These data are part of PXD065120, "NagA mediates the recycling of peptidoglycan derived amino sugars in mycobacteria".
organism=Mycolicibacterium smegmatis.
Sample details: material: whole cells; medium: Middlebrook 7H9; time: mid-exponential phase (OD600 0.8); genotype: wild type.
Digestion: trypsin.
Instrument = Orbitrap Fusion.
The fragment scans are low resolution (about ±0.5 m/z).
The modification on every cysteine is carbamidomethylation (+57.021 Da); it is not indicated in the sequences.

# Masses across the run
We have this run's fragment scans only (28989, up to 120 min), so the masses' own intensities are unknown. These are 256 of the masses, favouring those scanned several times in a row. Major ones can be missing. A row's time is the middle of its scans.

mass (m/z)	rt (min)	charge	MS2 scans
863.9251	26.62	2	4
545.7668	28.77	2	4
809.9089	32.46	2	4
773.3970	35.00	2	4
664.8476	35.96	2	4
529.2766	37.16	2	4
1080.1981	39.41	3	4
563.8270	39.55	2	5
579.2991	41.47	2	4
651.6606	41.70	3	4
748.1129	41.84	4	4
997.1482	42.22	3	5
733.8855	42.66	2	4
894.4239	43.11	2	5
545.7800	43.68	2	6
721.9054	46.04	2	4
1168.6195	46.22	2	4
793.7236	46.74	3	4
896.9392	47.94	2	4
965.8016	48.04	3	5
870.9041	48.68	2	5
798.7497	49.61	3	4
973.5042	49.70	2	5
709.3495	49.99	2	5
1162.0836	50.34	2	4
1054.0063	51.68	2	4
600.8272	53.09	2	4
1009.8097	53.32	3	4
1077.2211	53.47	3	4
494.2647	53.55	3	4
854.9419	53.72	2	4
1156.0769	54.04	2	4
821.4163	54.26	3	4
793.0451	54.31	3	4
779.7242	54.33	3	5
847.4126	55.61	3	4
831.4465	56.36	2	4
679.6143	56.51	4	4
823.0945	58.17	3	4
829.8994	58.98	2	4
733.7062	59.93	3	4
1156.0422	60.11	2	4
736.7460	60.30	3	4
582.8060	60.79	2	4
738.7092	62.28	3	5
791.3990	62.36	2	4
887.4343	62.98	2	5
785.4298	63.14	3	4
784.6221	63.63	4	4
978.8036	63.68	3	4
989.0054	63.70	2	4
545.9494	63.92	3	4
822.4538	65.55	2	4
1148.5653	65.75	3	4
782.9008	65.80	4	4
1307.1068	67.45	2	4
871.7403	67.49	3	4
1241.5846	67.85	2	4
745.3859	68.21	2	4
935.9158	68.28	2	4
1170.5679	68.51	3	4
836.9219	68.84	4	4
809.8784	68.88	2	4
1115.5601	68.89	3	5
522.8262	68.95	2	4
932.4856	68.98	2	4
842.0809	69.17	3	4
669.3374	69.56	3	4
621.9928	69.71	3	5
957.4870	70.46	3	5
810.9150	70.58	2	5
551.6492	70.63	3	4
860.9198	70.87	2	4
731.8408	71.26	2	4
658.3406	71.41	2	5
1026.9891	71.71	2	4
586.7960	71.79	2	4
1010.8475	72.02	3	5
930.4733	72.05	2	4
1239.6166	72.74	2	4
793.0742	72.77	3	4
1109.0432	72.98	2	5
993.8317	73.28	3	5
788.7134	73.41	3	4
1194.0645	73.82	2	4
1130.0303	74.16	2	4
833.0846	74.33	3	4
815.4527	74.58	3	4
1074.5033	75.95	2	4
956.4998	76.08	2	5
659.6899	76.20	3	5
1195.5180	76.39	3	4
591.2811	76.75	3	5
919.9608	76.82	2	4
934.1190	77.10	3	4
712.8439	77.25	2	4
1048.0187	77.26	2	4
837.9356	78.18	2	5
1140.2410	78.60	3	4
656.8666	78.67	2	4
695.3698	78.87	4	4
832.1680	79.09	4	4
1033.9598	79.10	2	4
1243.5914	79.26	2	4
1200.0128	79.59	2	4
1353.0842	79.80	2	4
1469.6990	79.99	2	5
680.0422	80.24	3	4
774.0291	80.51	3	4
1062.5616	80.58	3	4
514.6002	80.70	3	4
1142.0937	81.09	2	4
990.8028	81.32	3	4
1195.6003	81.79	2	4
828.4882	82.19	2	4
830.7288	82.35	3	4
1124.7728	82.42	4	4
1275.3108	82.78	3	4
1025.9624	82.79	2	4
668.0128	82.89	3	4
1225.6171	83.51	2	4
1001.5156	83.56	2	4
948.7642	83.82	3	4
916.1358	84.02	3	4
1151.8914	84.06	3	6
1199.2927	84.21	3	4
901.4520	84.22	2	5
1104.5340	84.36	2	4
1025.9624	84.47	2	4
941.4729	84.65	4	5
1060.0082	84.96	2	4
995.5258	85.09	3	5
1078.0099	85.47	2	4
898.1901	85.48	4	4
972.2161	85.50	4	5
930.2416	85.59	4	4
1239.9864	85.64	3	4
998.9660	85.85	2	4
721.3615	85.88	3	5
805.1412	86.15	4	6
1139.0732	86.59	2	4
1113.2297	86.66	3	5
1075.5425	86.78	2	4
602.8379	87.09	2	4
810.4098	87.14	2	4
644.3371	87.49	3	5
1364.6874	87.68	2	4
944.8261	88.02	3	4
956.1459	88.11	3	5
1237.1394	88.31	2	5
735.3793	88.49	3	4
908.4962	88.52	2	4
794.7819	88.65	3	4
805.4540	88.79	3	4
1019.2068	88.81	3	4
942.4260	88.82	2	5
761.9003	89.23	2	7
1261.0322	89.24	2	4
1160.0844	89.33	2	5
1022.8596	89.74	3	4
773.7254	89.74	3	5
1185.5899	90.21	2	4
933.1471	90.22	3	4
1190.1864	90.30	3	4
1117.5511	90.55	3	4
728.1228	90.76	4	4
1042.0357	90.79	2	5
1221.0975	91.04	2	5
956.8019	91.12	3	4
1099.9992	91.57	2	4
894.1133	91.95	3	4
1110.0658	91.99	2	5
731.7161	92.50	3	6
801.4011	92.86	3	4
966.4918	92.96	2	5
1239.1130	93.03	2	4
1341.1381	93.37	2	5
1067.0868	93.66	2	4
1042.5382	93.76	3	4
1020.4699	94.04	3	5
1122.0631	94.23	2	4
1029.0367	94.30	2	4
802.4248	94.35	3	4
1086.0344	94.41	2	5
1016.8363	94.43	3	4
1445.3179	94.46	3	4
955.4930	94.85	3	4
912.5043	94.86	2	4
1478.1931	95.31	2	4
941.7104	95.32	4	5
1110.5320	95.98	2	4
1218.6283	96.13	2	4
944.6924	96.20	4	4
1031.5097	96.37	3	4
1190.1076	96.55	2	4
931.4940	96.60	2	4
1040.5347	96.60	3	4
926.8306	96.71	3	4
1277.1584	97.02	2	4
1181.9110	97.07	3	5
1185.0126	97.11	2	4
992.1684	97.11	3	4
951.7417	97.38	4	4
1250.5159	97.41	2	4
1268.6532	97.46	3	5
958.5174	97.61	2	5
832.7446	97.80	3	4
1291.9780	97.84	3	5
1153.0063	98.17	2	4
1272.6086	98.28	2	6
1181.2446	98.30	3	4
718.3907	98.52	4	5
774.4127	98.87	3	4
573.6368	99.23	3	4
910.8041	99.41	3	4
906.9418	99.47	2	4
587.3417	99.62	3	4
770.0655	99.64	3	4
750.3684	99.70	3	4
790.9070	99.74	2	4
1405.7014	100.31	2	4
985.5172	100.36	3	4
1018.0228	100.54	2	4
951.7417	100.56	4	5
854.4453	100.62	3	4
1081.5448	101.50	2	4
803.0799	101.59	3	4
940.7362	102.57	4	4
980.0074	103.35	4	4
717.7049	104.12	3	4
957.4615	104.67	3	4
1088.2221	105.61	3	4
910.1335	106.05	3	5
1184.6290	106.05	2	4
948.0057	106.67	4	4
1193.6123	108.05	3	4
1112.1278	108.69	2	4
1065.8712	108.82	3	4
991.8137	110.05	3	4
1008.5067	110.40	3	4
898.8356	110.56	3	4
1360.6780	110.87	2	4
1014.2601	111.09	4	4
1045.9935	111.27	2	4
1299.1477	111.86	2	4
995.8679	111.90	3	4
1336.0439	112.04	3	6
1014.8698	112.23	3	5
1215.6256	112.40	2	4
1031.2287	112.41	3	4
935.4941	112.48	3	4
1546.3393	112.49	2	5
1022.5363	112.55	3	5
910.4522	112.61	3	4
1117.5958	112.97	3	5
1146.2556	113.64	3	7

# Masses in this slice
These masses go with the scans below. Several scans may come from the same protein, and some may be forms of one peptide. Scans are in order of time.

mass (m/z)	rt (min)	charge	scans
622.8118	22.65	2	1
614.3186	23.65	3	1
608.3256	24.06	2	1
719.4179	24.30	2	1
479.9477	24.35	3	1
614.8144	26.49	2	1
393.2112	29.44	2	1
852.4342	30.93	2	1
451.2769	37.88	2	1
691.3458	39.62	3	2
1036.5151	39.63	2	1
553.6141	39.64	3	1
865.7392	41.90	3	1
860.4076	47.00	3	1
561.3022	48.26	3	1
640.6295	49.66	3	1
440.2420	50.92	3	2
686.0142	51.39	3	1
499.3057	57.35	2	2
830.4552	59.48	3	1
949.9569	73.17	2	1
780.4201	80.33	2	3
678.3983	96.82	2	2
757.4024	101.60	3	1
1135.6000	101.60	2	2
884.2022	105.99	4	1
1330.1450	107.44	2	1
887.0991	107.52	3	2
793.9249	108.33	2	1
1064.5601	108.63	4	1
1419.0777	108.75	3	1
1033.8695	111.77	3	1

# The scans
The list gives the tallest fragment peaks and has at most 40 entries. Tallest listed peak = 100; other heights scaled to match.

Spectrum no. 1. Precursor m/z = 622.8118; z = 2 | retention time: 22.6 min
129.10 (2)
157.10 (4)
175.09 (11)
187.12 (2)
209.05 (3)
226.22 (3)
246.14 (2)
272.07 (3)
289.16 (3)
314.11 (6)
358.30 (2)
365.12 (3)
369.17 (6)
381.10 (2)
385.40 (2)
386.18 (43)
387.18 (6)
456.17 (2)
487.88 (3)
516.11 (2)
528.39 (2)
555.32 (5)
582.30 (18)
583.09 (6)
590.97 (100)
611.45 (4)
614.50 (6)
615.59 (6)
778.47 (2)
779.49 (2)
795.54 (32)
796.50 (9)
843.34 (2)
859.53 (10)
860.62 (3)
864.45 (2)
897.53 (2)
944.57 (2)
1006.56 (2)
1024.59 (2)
First choice: RNDPM[Oxidation]VNINR
Conf.: very high, 99%
Source protein: Acyl-CoA:diacylglycerol acyltransferase (MSMEI_6404, I7FNG4)
Fragment assignments: y1 175.09; y2 289.16; y7 859.53; y8^2 487.88; b3 386.18; b7 843.34; y1-H2O 157.10; y2-NH3 272.07; b3-NH3 369.17; a1 129.10; a3 358.30; b3 isotope 387.18; y7 isotope 860.62

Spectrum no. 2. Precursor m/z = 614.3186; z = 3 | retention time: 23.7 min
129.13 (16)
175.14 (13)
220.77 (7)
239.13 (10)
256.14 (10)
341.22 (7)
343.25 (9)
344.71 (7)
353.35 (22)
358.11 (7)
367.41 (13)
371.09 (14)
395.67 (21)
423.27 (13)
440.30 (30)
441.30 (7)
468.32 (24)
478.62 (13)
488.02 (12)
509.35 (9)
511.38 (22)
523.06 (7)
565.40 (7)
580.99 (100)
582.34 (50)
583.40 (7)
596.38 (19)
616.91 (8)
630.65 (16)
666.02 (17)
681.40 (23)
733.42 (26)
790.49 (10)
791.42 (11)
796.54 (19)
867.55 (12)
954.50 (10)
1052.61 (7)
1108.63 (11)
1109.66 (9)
First choice: VRPDQHGPSADVAAPPAR
Conf.: very high, 99%
Source protein: Amidinotransferase (MSMEI_1379, I7FY62)
Fragment assignments: y1 175.14; y3 343.25; y4 440.30; y4^2 220.77; y5 511.38; y6 582.34; y7 681.40; y7^2 341.22; y8 796.54; y9 867.55; y10 954.50; y12 1108.63; b2 256.14; b3 353.35; b4 468.32; b5 596.38; b6 733.42; b6^2 367.41; b7 790.49; b7^2 395.67; b9^2 488.02; b11^2 580.99; b12^2 630.65; b13^2 666.02; y4-NH3 423.27; y6-NH3 565.40; b2-NH3 239.13; y4 isotope 441.30; y6 isotope 583.40; y12 isotope 1109.66

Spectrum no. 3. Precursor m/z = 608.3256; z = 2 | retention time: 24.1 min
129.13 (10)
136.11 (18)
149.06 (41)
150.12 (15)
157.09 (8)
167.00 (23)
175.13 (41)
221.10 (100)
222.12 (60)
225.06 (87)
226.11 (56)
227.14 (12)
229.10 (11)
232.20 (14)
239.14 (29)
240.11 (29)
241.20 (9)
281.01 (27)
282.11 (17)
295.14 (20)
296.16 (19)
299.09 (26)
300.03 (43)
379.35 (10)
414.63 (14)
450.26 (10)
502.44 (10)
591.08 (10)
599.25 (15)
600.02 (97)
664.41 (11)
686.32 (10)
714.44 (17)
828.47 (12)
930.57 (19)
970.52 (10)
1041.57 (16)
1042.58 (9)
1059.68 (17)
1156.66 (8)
First choice: RESEALAAAAAR
Conf.: very high, 99%
Source protein: Small ribosomal subunit protein uS5 (rpsE, A0QSG6)
Fragment assignments: y1 175.13; y8 714.44; y10 930.57; y11 1059.68; b6 686.32; b7^2 379.35; b8 828.47; b9^2 450.26; b10 970.52; b11 1041.57; y1-H2O 157.09; y2-NH3 229.10; a1 129.13; p-H2O^2 599.25

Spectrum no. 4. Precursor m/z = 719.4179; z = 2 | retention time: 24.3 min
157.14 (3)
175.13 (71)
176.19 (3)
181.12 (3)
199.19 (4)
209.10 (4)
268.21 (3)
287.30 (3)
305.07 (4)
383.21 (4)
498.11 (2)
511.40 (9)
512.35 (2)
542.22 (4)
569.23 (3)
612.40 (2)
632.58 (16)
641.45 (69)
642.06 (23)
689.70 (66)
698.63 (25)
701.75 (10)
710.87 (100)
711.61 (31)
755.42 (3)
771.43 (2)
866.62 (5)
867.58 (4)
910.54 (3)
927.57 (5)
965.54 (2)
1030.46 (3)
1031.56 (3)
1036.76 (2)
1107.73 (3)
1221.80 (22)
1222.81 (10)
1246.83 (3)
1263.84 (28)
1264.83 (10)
First choice: LLQRPEEVAARR
Conf.: very high, 99%
Source protein: Small ribosomal subunit protein uS5 (rpsE, A0QSG6)
Fragment assignments: y1 175.13; y8 927.57; b4 511.40; b7 866.62; b8 965.54; b9 1036.76; b10 1107.73; b11 1263.84; b11^2 632.58; y1-H2O 157.14; y8-NH3 910.54; b11-NH3 1246.83; a2 199.19; p-H2O^2 710.87; b4 isotope 512.35; b11 isotope 1264.83

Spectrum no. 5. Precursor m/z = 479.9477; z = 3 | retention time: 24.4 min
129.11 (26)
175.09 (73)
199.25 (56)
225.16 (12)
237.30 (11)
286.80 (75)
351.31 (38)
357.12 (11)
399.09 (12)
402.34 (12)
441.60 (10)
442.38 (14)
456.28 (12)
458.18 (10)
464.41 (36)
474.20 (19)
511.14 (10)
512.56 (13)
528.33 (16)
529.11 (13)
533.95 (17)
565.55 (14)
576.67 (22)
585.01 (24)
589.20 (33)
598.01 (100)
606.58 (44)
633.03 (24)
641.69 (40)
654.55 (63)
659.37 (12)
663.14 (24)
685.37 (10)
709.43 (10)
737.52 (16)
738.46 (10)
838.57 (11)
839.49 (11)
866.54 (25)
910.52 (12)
First choice: LLQRPEEVAARR
Conf.: very high, 99%
Source protein: Small ribosomal subunit protein uS5 (rpsE, A0QSG6)
Fragment assignments: y1 175.09; y3 402.34; y4^2 237.30; y5^2 286.80; y6^2 351.31; y8^2 464.41; y10^2 606.58; y11^2 663.14; y11^3 442.38; b6 737.52; b7 866.54; a2 199.25

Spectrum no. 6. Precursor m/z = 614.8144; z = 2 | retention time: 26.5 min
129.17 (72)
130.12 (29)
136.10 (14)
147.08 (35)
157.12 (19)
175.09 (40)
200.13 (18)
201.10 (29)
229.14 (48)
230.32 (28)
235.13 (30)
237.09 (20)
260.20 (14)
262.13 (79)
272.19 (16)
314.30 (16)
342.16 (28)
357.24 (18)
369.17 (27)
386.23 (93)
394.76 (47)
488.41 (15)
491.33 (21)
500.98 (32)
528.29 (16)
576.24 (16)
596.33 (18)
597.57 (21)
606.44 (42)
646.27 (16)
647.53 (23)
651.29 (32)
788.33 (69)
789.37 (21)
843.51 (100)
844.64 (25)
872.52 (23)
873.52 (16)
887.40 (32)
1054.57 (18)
Compared with scan 1, the neutral mass is about 15.99 Da lighter. Recurring here: scan 1's b3 and y1. Shifted by that mass: that scan's y7 to 843.51.
First choice: RNDPMVNINR
Conf.: high, 90%
Source protein: Acyl-CoA:diacylglycerol acyltransferase (MSMEI_6404, I7FNG4)
Fragment assignments: y1 175.09; y7 843.51; b3 386.23; b6^2 357.24; b9 1054.57; y1-H2O 157.12; y2-NH3 272.19; b3-NH3 369.17; b5-H2O 596.33; a1 129.17; y7 isotope 844.64

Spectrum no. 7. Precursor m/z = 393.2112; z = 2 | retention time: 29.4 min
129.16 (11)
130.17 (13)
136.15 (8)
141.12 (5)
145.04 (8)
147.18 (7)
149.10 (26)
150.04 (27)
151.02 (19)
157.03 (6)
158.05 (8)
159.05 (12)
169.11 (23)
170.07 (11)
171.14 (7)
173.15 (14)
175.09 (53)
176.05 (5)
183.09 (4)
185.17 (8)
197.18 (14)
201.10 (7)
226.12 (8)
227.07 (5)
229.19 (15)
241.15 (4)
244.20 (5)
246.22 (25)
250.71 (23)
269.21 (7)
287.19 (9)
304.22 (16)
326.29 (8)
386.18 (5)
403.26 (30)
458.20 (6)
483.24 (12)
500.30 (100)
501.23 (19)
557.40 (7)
First choice: DGLPVER
Conf.: very high, 99%
Source protein: Acyl-CoA:diacylglycerol acyltransferase (MSMEI_6404, I7FNG4)
Fragment assignments: y1 175.09; y2 304.22; y3 403.26; y4 500.30; y4^2 250.71; b2 173.15; y1-NH3 158.05; y2-NH3 287.19; y3-NH3 386.18; y4-NH3 483.24; a2 145.04; y4 isotope 501.23

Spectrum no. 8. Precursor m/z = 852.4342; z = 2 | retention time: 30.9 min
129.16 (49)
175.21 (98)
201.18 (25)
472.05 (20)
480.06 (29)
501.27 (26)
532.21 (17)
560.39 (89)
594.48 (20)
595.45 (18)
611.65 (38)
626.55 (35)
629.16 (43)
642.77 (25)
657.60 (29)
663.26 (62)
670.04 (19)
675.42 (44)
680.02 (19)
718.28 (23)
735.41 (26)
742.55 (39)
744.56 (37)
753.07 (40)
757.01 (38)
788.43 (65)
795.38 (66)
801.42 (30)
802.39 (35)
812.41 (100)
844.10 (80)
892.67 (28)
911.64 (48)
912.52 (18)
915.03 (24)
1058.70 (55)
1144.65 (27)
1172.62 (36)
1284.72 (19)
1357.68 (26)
First choice: KAFGQNFVHDANTVR
Conf.: very high, 99%
Source protein: Ribosomal RNA small subunit methyltransferase A (ksgA, A0R3D9)
Fragment assignments: y1 175.21; y5 560.39; y6 675.42; y7 812.41; y8 911.64; y9 1058.70; y10 1172.62; y12 1357.68; y13^2 753.07; y14^2 788.43; b5 532.21; b8 892.67; b10 1144.65; y8 isotope 912.52

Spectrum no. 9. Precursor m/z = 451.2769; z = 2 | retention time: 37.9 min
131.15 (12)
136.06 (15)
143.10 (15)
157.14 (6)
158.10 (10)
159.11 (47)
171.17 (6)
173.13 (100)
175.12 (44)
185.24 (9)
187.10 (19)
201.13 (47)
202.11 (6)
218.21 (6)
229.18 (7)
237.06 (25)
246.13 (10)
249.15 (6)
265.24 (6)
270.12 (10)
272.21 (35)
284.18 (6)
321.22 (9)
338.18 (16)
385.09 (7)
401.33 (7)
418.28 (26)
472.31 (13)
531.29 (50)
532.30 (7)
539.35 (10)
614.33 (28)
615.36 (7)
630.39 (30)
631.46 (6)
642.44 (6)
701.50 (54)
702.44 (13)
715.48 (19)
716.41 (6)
First choice: SLAVITAAR
Conf.: very high, 99%
Source protein: Lipoyl synthase (lipA, A0R075)
Fragment assignments: y1 175.12; y2 246.13; y4 418.28; y5 531.29; y6 630.39; y7 701.50; b2 201.13; b3 272.21; y1-H2O 157.14; y1-NH3 158.10; y2-NH3 229.18; y4-NH3 401.33; a2 173.13; y5 isotope 532.30; y6 isotope 631.46; y7 isotope 702.44

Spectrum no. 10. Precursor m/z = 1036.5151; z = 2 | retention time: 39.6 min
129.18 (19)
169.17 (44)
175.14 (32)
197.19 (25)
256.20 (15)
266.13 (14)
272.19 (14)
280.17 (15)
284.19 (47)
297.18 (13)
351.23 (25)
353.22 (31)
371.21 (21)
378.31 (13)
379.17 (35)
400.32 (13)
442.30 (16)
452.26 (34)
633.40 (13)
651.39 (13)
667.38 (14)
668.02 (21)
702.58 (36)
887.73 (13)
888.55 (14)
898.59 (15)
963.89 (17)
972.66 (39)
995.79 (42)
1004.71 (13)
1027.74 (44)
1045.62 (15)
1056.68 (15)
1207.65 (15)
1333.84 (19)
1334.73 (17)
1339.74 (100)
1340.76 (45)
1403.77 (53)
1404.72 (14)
First choice: QAPVSSVPVSYM[Oxidation]QEQHLR
Conf.: high, 90%
Source protein: PapA3 (papA3, Q2M5K5)
Fragment assignments: y1 175.14; y9 1207.65; y11 1403.77; y11^2 702.58; y15^2 888.55; y17^2 972.66; b3 297.18; b3-NH3 280.17; b4-H2O 378.31; b4-NH3 379.17; b7-H2O 651.39; p-H2O^2 1027.74; y11 isotope 1404.72

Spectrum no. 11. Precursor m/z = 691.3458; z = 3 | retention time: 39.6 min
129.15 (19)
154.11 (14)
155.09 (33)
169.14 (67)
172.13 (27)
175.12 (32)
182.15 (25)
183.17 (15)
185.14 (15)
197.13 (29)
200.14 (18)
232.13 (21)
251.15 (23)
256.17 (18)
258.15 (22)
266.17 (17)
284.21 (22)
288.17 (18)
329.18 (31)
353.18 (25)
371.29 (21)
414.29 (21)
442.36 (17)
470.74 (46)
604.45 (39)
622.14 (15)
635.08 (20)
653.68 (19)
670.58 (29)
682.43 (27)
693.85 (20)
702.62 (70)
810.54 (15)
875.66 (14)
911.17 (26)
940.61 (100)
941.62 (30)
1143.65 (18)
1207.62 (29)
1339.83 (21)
The same neutral mass as scan 10, at another charge and at about the same time. The peaks in common include that scan's y1, y9 and y11^2.
First choice: QAPVSSVPVSYM[Oxidation]QEQHLR
Conf.: high, 90%
Source protein: PapA3 (papA3, Q2M5K5)
Fragment assignments: y1 175.12; y2 288.17; y5 682.43; y6 810.54; y9 1207.62; y9^2 604.45; y10^2 653.68; y11^2 702.62; b2 200.14; b2-H2O 182.15; a2 172.13; b17-H2O^2 or y7-NH3 940.61

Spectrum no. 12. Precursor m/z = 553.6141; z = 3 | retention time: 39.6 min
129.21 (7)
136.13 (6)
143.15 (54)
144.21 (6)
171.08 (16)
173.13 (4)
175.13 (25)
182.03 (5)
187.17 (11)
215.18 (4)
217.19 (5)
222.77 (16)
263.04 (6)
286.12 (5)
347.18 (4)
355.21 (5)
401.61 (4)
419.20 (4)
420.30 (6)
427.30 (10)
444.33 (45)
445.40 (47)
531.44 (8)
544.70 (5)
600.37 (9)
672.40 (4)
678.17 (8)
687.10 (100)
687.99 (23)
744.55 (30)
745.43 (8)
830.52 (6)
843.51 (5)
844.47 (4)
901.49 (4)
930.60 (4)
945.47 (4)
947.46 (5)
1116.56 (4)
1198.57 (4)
First choice: GIDPTRAPSYGVPGDR with an M+1 precursor
Conf.: high, 90%
Source protein: Fimbrial assembly protein FimA (MSMEG_1680, A0QT18)
Fragment assignments: y1 175.13; y3 347.18; y4 444.33; y4^2 222.77; y6 600.37; y9 947.46; y13^2 687.10; y14^2 744.55; b2 171.08; b3 286.12; y4-NH3 427.30; a2 143.15; a4 355.21; y13-H2O^2 or y13-NH3^2 678.17; immonium Y 136.13

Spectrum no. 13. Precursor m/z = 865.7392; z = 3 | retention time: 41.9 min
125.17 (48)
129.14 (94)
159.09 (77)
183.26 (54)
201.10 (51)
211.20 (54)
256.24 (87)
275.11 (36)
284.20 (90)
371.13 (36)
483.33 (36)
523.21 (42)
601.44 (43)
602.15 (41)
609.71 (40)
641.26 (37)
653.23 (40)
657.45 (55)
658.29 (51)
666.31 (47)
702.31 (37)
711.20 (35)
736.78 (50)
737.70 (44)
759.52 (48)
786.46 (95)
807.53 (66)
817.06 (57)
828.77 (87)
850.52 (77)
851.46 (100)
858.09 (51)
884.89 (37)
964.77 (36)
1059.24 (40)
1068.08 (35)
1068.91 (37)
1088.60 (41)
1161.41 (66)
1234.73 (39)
First choice: IPWSTEHLHTELADDPDDTM[Oxidation]KK
Conf.: high, 90%
Source protein: Isoflavone reductase (MSMEI_6573, I7GGN7)
Fragment assignments: y2 275.11; y4 523.21; y7 850.52; b2 211.20; b7 851.46; b10^2 602.15; b11^2 666.31; b20^2 1161.41; y1-H2O 129.14; a2 183.26; immonium W 159.09

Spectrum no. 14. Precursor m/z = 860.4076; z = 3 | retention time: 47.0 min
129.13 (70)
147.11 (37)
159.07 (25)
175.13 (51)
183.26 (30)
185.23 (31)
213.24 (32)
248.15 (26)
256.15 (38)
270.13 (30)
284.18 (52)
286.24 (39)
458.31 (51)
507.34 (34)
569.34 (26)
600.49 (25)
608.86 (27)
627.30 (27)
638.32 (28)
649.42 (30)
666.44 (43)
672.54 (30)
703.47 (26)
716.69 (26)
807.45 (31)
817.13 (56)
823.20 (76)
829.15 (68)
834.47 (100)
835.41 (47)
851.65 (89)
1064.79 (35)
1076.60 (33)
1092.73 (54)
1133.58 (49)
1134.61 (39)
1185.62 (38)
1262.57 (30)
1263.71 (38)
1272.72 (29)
Relative to scan 13, the neutral mass is about 15.99 Da lighter. Shared peaks include that scan's b7 and b11^2. Shifted by that mass: that scan's y4 to 507.34, y7 to 834.47.
First choice: IPWSTEHLHTELADDPDDTMKK
Conf.: high, 90%
Source protein: Isoflavone reductase (MSMEI_6573, I7GGN7)
Fragment assignments: y1 147.11; y4 507.34; y7 834.47; y9 1064.79; y21^3 823.20; b7 851.65; b11^2 666.44; y1-H2O 129.13; a2 183.26; immonium W 159.07; y7 isotope 835.41

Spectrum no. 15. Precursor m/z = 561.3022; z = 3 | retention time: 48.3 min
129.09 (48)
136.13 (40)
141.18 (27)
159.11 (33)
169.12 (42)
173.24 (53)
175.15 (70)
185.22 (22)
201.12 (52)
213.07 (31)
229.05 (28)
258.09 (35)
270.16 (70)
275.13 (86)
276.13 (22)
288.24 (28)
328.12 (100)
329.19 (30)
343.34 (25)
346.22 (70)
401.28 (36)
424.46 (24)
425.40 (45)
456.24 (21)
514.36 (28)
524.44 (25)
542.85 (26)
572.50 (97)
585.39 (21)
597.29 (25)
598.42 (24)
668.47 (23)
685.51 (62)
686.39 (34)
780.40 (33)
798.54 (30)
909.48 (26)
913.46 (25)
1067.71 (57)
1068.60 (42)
First choice: HHAPATPGDLLFHLR
Conf.: very high, 99%
Source protein: Dyp-type peroxidase (MSMEI_5671, I7GEX3)
Fragment assignments: y1 175.15; y2 288.24; y3 425.40; y4 572.50; y5 685.51; y5^2 343.34; y6 798.54; y7 913.46; y9 1067.71; b2 275.13; b3 346.22; b5 514.36; y2-H2O 270.16; y5-NH3 668.47; b6-H2O 597.29; y5 isotope 686.39; y9 isotope 1068.60

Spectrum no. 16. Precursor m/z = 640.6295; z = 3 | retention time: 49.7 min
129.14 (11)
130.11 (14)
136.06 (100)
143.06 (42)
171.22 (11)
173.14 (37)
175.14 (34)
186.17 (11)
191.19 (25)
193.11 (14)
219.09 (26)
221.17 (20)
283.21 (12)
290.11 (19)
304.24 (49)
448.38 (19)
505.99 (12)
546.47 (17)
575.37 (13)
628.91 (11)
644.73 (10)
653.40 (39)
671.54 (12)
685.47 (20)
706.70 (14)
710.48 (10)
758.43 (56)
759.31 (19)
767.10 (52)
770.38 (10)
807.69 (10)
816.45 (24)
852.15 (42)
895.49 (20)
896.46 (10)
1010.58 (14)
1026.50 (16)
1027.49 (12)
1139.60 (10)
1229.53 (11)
First choice: YGEGTAMAIMHPDNSVAR
Conf.: very high, 99%
Source protein: PapA3 (papA3, Q2M5K5)
Fragment assignments: y1 175.14; y3^2 173.14; y5 546.47; y7 758.43; y8 895.49; y9 1026.50; y10 1139.60; y12^2 671.54; y13^2 706.70; b2 221.17; a2 193.11; immonium Y 136.06; y7 isotope 759.31; y8 isotope 896.46; y9 isotope 1027.49

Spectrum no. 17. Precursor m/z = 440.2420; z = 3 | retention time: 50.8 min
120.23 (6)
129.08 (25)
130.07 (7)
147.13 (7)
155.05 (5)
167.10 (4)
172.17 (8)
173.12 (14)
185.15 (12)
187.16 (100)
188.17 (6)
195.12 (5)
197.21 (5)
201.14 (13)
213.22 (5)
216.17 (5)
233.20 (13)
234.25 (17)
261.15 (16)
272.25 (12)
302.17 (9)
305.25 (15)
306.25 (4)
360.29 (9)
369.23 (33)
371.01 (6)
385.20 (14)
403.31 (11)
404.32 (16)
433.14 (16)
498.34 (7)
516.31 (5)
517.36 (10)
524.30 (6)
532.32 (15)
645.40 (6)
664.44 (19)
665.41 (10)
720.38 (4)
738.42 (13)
First choice: DLGHTVDLVPPR
Conf.: very high, 99%
Source protein: Amidinotransferase (MSMEI_1379, I7FY62)
Fragment assignments: y2 272.25; y3 369.23; y3^2 185.15; y9^2 517.36; b7 738.42; b7-H2O 720.38; a2 201.14

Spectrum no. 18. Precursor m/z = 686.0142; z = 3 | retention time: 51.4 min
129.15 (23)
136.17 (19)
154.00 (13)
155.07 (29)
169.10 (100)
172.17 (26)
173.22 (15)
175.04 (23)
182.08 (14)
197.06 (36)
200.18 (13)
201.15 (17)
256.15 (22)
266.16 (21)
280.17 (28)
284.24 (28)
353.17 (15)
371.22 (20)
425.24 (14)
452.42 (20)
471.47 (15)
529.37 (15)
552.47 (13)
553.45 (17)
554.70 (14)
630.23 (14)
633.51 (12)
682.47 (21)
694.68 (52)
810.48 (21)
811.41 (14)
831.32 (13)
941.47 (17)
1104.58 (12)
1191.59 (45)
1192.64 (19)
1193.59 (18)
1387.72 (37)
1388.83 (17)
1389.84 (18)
Compared with scan 11, the neutral mass is about 15.99 Da lighter. Shared peaks include scan 11's b2, y1, y5 and y6. Moved by the same mass, divided by the ion's charge: that scan's y9 to 1191.59, y11^2 to 694.68.
First choice: QAPVSSVPVSYMQEQHLR
Conf.: very high, 99%
Source protein: PapA3 (papA3, Q2M5K5)
Fragment assignments: y1 175.04; y3 425.24; y4 553.45; y5 682.47; y6 810.48; y7 941.47; y7^2 471.47; y8 1104.58; y9 1191.59; y11 1387.72; y11^2 694.68; y14^2 831.32; y14^3 554.70; b2 200.18; b2-H2O 182.08; b3-NH3 280.17; a2 172.17; immonium Y 136.17; y9 isotope 1192.64; y11 isotope 1388.83

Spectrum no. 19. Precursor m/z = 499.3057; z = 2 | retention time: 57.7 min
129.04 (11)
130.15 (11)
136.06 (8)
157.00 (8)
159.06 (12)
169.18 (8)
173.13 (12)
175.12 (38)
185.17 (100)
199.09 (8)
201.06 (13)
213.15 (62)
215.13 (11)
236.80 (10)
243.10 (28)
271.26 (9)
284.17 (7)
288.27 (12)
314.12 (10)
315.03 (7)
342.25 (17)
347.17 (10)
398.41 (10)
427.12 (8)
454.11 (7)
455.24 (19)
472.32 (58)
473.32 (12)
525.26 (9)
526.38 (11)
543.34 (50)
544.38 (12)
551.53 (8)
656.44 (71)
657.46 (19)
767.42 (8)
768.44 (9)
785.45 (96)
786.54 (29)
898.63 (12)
First choice: VLELAPSLR
Conf.: very high, 99%
Source protein: PapA3 (papA3, Q2M5K5)
Fragment assignments: y1 175.12; y2 288.27; y4 472.32; y4^2 236.80; y5 543.34; y6 656.44; y7 785.45; y8 898.63; b2 213.15; b3 342.25; b5 526.38; y1-H2O 157.00; y2-NH3 271.26; y7-H2O 767.42; y7-NH3 768.44; a2 185.17; a3 314.12; b4 or y4-NH3 455.24; y4 isotope 473.32; y5 isotope 544.38; y6 isotope 657.46; y7 isotope 786.54

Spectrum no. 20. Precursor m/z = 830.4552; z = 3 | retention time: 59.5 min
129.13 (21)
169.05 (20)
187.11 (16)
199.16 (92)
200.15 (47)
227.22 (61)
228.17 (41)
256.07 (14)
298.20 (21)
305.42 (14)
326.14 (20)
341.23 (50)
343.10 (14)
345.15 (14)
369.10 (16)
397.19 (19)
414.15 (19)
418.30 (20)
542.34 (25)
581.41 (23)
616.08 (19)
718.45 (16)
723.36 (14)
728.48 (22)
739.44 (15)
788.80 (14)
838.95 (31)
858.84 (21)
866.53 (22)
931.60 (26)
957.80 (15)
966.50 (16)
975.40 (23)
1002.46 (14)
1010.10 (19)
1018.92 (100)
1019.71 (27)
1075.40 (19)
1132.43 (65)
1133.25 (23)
First choice: IINISSSVVVTGRPNYAHYIASK
Conf.: very high, 99%
Source protein: Short-chain dehydrogenase/reductase SDR (MSMEI_2476, I7G8P9)
Fragment assignments: y3 305.42; y4 418.30; y5 581.41; y6 718.45; y13^2 739.44; y14^2 788.80; y17^2 931.60; y18^2 975.40; y19^2 1018.92; y20^2 1075.40; y21^2 1132.43; b2 227.22; b3 341.23; y1-H2O 129.13; a2 199.16

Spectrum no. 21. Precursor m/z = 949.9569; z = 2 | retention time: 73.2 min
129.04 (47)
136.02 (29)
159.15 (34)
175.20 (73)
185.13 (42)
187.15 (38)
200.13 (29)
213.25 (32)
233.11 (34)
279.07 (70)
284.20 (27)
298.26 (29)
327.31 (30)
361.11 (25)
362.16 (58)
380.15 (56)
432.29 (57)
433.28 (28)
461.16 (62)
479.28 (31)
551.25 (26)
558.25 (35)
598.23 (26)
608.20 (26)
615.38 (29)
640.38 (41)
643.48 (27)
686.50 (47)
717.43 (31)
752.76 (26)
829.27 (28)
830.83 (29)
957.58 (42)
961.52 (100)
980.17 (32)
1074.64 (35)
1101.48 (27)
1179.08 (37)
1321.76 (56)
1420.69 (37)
First choice: YDTVVSCIGFAAGPGTQR
Conf.: very high, 99%
Source protein: Isoflavone reductase (MSMEI_6573, I7GGN7)
Fragment assignments: y1 175.20; y5 558.25; y6 615.38; y7 686.50; y10 961.52; y11 1074.64; y13 1321.76; y14 1420.69; b2 279.07; b3 380.15; b4 479.28; y6-NH3 598.23; b3-H2O 362.16; y4 or b4-H2O 461.16

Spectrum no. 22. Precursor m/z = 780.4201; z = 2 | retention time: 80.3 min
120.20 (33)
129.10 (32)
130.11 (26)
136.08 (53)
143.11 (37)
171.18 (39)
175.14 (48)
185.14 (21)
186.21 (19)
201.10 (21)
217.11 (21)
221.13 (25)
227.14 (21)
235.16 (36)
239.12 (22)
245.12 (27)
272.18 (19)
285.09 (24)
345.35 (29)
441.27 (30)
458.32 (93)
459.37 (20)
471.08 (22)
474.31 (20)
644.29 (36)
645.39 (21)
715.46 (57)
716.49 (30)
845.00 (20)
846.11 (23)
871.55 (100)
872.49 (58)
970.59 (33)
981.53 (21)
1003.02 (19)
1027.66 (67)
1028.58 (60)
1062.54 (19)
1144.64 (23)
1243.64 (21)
First choice: AVFSQGVGVAWPVSR
Conf.: very high, 99%
Source protein: Isoflavone reductase (MSMEI_6573, I7GGN7)
Fragment assignments: y1 175.14; y4 458.32; y5 644.29; y6 715.46; y8 871.55; y9 970.59; y10 1027.66; b2 171.18; y2-NH3 245.12; y4-NH3 441.27; a2 143.11; immonium F 120.20; y4 isotope 459.37; y6 isotope 716.49; y8 isotope 872.49

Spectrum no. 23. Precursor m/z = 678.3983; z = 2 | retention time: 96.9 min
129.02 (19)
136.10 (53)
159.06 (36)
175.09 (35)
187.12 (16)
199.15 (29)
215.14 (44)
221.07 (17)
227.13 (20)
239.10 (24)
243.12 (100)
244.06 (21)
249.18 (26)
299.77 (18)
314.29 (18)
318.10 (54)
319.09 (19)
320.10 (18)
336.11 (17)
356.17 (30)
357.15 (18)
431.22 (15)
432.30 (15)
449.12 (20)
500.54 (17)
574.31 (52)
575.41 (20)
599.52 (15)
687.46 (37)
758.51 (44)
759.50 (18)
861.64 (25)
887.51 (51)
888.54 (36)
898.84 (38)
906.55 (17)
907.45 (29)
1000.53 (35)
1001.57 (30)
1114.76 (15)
First choice: LEILEAIAATGVR
Conf.: very high, 99%
Source protein: 3-hydroxy-3-methylglutaryl-CoA lyase (MSMEG_2072, A0QU45)
Fragment assignments: y1 175.09; y6 574.31; y7 687.46; y8 758.51; y9 887.51; y10 1000.53; b2 243.12; b3 356.17; b9-H2O 906.55; a2 215.14; y6 isotope 575.41; y8 isotope 759.50; y9 isotope 888.54

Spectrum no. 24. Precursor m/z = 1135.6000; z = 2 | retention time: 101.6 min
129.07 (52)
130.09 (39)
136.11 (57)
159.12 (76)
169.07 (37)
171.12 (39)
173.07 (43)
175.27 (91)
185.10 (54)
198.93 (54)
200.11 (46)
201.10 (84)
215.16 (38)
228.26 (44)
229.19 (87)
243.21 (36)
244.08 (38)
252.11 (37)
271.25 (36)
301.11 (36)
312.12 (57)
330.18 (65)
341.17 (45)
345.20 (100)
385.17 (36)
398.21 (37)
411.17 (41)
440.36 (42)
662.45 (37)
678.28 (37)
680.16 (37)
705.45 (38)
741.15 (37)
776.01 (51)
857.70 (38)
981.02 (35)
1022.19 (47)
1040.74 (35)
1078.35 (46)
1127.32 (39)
First choice: DITVQFQGGGPHALYLLDGLR
Conf.: high, 90%
Source protein: Acyl-CoA:diacylglycerol acyltransferase (MSMEI_6404, I7FNG4)
Fragment assignments: y1 175.27; y3 345.20; y16^2 857.70; y20^2 1078.35; b2 229.19; b3 330.18; b3-H2O 312.12; b4-H2O 411.17; a2 201.10; immonium Y 136.11

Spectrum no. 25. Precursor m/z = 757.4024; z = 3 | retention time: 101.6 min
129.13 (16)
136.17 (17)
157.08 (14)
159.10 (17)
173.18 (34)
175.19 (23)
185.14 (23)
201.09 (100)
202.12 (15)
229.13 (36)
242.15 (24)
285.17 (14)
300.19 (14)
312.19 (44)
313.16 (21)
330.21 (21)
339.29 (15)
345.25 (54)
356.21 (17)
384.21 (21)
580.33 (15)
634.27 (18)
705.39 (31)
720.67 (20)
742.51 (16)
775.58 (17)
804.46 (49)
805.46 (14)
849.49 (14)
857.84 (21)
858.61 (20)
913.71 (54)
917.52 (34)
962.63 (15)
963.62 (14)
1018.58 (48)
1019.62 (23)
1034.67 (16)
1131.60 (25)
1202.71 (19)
The same neutral mass as scan 24, at another charge and at about the same time. Recurring here: that scan's b2, b3, y1, y3 and y16^2.
First choice: DITVQFQGGGPHALYLLDGLR
Conf.: high, 90%
Source protein: Acyl-CoA:diacylglycerol acyltransferase (MSMEI_6404, I7FNG4)
Fragment assignments: y1 175.19; y3 345.25; y3^2 173.18; y8 962.63; y11^2 634.27; y16^2 857.84; b2 229.13; b3 330.21; y1-H2O 157.08; b3-H2O 312.19; a2 201.09; a7 804.46; y7 or b16^2 849.49; immonium Y 136.17

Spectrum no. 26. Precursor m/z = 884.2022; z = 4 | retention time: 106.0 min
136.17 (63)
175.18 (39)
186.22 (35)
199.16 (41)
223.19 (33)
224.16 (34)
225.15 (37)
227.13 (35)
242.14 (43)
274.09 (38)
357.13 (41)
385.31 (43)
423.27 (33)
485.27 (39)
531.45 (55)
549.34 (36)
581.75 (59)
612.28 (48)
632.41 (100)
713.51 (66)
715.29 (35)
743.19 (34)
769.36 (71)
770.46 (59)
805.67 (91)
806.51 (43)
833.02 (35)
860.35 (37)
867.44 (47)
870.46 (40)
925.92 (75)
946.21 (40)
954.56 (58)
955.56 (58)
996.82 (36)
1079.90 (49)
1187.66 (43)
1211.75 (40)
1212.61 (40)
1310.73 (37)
First choice: IQDQVVHVAGDTISYGQLADIVDDVLHTEVQR
Conf.: high, 90%
Source protein: Isoflavone reductase (MSMEI_6573, I7GGN7)
Fragment assignments: y1 175.18; y4 531.45; y5 632.41; y6 769.36; y10 1211.75; y11 1310.73; y14^2 805.67; y16^2 925.92; y17^2 954.56; y19^2 1079.90; b2 242.14; b3 357.13; b4 485.27; b11^2 581.75; immonium Y 136.17

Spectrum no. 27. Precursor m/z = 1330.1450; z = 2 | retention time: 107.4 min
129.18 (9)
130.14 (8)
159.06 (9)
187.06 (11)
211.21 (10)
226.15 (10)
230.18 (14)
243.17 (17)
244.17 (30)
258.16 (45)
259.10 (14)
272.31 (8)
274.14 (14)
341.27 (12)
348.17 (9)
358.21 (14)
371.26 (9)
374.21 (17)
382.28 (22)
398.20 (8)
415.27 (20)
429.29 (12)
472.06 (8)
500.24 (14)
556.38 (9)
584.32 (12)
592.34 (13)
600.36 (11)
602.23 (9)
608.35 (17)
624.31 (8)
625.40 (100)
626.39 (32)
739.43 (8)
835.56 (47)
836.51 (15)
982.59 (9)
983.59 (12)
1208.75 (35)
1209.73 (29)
First choice: AWIEFAEDNNGGFPEFPLPLGNPK
Conf.: high, 90%
Source protein: PapA3 (papA3, Q2M5K5)
Fragment assignments: y2 244.17; y3 358.21; y4 415.27; y6 625.40; y8 835.56; y9 982.59; y11 1208.75; b2 258.16; b3 371.26; b4 500.24; y1-H2O 129.18; y2-H2O 226.15; y3-NH3 341.27; y4-NH3 398.20; y6-NH3 608.35; a2 230.18; immonium W 159.06; y6 isotope 626.39; y8 isotope 836.51; y11 isotope 1209.73

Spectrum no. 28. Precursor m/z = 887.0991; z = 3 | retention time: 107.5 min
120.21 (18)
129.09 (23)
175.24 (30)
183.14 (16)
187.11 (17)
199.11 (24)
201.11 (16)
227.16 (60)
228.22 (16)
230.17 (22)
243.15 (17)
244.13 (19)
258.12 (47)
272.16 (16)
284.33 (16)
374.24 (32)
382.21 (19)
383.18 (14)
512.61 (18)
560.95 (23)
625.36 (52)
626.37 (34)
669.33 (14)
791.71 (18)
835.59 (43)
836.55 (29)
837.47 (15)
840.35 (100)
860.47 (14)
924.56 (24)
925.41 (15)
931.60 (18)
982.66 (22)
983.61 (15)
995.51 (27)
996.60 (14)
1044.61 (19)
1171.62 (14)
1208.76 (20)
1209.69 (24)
The same neutral mass as scan 27, at another charge and at about the same time. Shared peaks include scan 27's b2, y2, y6, y8 and y9.
First choice: AWIEFAEDNNGGFPEFPLPLGNPK
Conf.: high, 90%
Source protein: PapA3 (papA3, Q2M5K5)
Fragment assignments: y2 244.13; y6 625.36; y8 835.59; y9 982.66; b2 258.12; y1-H2O 129.09; y2-NH3 227.16; a2 230.17; y11 or b22^2 1208.76; immonium F 120.21; y8 isotope 836.55; y9 isotope 983.61

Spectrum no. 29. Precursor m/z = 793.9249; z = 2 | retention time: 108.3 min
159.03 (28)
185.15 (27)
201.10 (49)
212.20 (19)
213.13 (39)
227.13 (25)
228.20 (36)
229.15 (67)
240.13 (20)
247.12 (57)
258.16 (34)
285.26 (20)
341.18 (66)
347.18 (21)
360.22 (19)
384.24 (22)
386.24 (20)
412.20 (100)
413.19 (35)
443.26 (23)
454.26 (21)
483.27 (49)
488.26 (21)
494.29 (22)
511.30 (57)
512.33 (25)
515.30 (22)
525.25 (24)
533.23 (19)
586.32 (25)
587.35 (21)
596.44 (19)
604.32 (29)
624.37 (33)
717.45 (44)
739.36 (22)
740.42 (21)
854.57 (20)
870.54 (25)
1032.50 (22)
First choice: SAVQFALPENAVLDL
Conf.: very high, 99%
Source protein: Stress responsive A/B barrel domain protein (MSMEI_1964, I7FA61)
Fragment assignments: y2 247.12; y3 360.22; y8 870.54; b2 159.03; b3 258.16; b4 386.24; b5 533.23; b6 604.32; b7 717.45; y2-H2O 229.15; b3-H2O 240.13; b5-H2O 515.30; b6-H2O 586.32

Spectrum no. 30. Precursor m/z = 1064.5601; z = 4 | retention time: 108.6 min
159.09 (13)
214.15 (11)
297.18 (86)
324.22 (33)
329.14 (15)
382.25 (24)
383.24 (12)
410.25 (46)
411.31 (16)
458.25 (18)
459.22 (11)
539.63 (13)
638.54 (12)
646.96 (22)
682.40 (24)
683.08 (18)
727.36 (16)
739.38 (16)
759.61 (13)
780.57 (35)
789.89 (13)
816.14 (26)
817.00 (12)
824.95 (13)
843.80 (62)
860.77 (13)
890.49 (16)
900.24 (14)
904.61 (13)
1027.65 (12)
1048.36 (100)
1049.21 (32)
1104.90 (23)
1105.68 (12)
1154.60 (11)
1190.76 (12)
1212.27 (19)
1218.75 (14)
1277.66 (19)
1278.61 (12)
First choice: WHPEVTAEQVDALTAALSQLPAQIPVLVSYHYGPDLGLR
Conf.: very high, 99%
Source protein: Stress responsive A/B barrel domain protein (MSMEI_1964, I7FA61)
Fragment assignments: y4 458.25; y7 727.36; y8 890.49; y9 1027.65; y10 1190.76; y11 1277.66; y15^2 843.80; y16^2 900.24; y19^2 1048.36; y20^2 1104.90; y22^2 1212.27; b2 324.22; b9^2 539.63; b11^2 646.96; b12^2 682.40; b15^2 824.95; b16^2 860.77; b14-H2O^2 780.57; immonium W 159.09; y11 isotope 1278.61

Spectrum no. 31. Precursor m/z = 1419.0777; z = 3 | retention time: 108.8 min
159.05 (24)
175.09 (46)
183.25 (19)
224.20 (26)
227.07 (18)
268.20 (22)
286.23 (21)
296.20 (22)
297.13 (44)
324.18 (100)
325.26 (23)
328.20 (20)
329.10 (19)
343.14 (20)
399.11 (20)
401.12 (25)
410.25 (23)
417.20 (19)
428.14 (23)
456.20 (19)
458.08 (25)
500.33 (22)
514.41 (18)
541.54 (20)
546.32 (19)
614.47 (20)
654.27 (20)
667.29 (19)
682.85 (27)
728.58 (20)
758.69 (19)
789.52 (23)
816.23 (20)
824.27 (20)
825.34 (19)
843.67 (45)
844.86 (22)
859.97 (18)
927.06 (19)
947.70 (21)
Same neutral mass as scan 30, at another charge and at about the same time. The peaks in common include that scan's b2, y4 and y15^2.
First choice: WHPEVTAEQVDALTAALSQLPAQIPVLVSYHYGPDLGLR
Conf.: low, 60%
Alternatives: another sequence or form - low, 40%
Source protein: Stress responsive A/B barrel domain protein (MSMEI_1964, I7FA61), if the peptide is right
Fragment assignments: y1 175.09; y4 458.08; y9^2 514.41; y15^2 843.67; b2 324.18; b14^2 789.52; y3-NH3 328.20; a2 296.20; immonium W 159.05

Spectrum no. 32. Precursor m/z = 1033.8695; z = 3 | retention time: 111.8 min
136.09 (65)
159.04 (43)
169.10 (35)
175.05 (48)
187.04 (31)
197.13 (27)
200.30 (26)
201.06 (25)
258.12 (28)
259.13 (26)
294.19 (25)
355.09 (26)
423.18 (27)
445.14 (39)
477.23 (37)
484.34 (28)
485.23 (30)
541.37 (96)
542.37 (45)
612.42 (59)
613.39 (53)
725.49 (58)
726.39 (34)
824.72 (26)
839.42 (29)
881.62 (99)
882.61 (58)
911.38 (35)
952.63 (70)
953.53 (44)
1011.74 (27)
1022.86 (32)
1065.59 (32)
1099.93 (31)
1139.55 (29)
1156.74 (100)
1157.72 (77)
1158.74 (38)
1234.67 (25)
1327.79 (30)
First choice: WVHPDEFVELSAYAEGLGFAGVLAGPLVR
Conf.: high, 90%
Source protein: Lipoyl synthase (lipA, A0R075)
Fragment assignments: y1 175.05; y4 484.34; y5 541.37; y6 612.42; y7 725.49; y8 824.72; y9 881.62; y10 952.63; y12 1156.74; b3 423.18; b7 911.38; b9 1139.55; b10-H2O 1234.67; b19-H2O^2 1065.59; a2 258.12; immonium Y 136.09; immonium W 159.04; y5 isotope 542.37; y7 isotope 726.39; y9 isotope 882.61; y10 isotope 953.53; y12 isotope 1157.72

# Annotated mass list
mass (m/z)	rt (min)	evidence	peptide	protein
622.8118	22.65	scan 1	RNDPM[Oxidation]VNINR	Acyl-CoA:diacylglycerol acyltransferase (I7FNG4)
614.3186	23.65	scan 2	VRPDQHGPSADVAAPPAR	Amidinotransferase (I7FY62)
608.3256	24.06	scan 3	RESEALAAAAAR	rpsE
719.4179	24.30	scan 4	LLQRPEEVAARR	rpsE
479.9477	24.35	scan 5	LLQRPEEVAARR	rpsE
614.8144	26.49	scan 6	RNDPMVNINR	Acyl-CoA:diacylglycerol acyltransferase (I7FNG4)
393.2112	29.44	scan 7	DGLPVER	Acyl-CoA:diacylglycerol acyltransferase (I7FNG4)
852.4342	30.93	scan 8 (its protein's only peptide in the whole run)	KAFGQNFVHDANTVR	ksgA (rests on one peptide)
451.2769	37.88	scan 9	SLAVITAAR	lipA
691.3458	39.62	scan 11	QAPVSSVPVSYM[Oxidation]QEQHLR	papA3
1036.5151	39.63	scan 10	QAPVSSVPVSYM[Oxidation]QEQHLR	papA3
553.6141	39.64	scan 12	GIDPTRAPSYGVPGDR with an M+1 precursor	Fimbrial assembly protein FimA (A0QT18)
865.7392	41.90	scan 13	IPWSTEHLHTELADDPDDTM[Oxidation]KK	Isoflavone reductase (I7GGN7)
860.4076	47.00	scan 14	IPWSTEHLHTELADDPDDTMKK	Isoflavone reductase (I7GGN7)
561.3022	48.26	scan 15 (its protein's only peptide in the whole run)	HHAPATPGDLLFHLR	Dyp-type peroxidase (I7GEX3) (rests on one peptide)
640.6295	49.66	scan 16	YGEGTAMAIMHPDNSVAR	papA3
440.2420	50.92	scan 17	DLGHTVDLVPPR	Amidinotransferase (I7FY62)
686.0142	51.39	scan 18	QAPVSSVPVSYMQEQHLR	papA3
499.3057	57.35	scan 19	VLELAPSLR	papA3
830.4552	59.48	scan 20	IINISSSVVVTGRPNYAHYIASK	Short-chain dehydrogenase/reductase SDR (I7G8P9)
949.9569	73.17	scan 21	YDTVVSCIGFAAGPGTQR	Isoflavone reductase (I7GGN7)
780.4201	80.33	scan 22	AVFSQGVGVAWPVSR	Isoflavone reductase (I7GGN7)
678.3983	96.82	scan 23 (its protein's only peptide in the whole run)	LEILEAIAATGVR	3-hydroxy-3-methylglutaryl-CoA lyase (A0QU45) (rests on one peptide)
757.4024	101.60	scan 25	DITVQFQGGGPHALYLLDGLR	Acyl-CoA:diacylglycerol acyltransferase (I7FNG4)
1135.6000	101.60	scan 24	DITVQFQGGGPHALYLLDGLR	Acyl-CoA:diacylglycerol acyltransferase (I7FNG4)
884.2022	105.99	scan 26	IQDQVVHVAGDTISYGQLADIVDDVLHTEVQR	Isoflavone reductase (I7GGN7)
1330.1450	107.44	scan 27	AWIEFAEDNNGGFPEFPLPLGNPK	papA3
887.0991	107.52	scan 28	AWIEFAEDNNGGFPEFPLPLGNPK	papA3
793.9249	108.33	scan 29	SAVQFALPENAVLDL	Stress responsive A/B barrel domain protein (I7FA61)
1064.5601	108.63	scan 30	WHPEVTAEQVDALTAALSQLPAQIPVLVSYHYGPDLGLR	Stress responsive A/B barrel domain protein (I7FA61)
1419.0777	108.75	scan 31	WHPEVTAEQVDALTAALSQLPAQIPVLVSYHYGPDLGLR (uncertain)	Stress responsive A/B barrel domain protein (I7FA61), if the peptide is right
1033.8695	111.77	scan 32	WVHPDEFVELSAYAEGLGFAGVLAGPLVR	lipA

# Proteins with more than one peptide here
- Scans 1, 6, 7, 24 and 25: 3 peptides of Acyl-CoA:diacylglycerol acyltransferase (MSMEI_6404, I7FNG4). These scans cover residues 41-47, 58-78 and 225-234 of its 400 residues.
- Scans 2 and 17: 2 peptides of Amidinotransferase (MSMEI_1379, I7FY62). These scans cover residues 22-39 and 88-99 of its 304 residues.
- Scans 3, 4 and 5: 2 peptides of Small ribosomal subunit protein uS5 (rpsE, A0QSG6). These scans cover residues 171-182 and 199-210 of its 214 residues.
- Scans 9 and 32: 2 peptides of Lipoyl synthase (lipA, A0R075). These scans cover residues 200-208 and 262-290 of its 314 residues.
- Scans 10, 11, 16, 18, 19, 27 and 28: 4 peptides of PapA3 (papA3, Q2M5K5). These scans cover residues 100-117, 295-318, 432-440 and 493-510 of its 537 residues.
- Scans 13, 14, 21, 22 and 26: 4 peptides of Isoflavone reductase (MSMEI_6573, I7GGN7). These scans cover residues 84-101, 213-266 and 269-283 of its 307 residues.
- Scans 29 and 30: 2 peptides of Stress responsive A/B barrel domain protein (MSMEI_1964, I7FA61). These scans cover residues 10-48 and 91-105 of its 105 residues. Scan 31 may belong here too.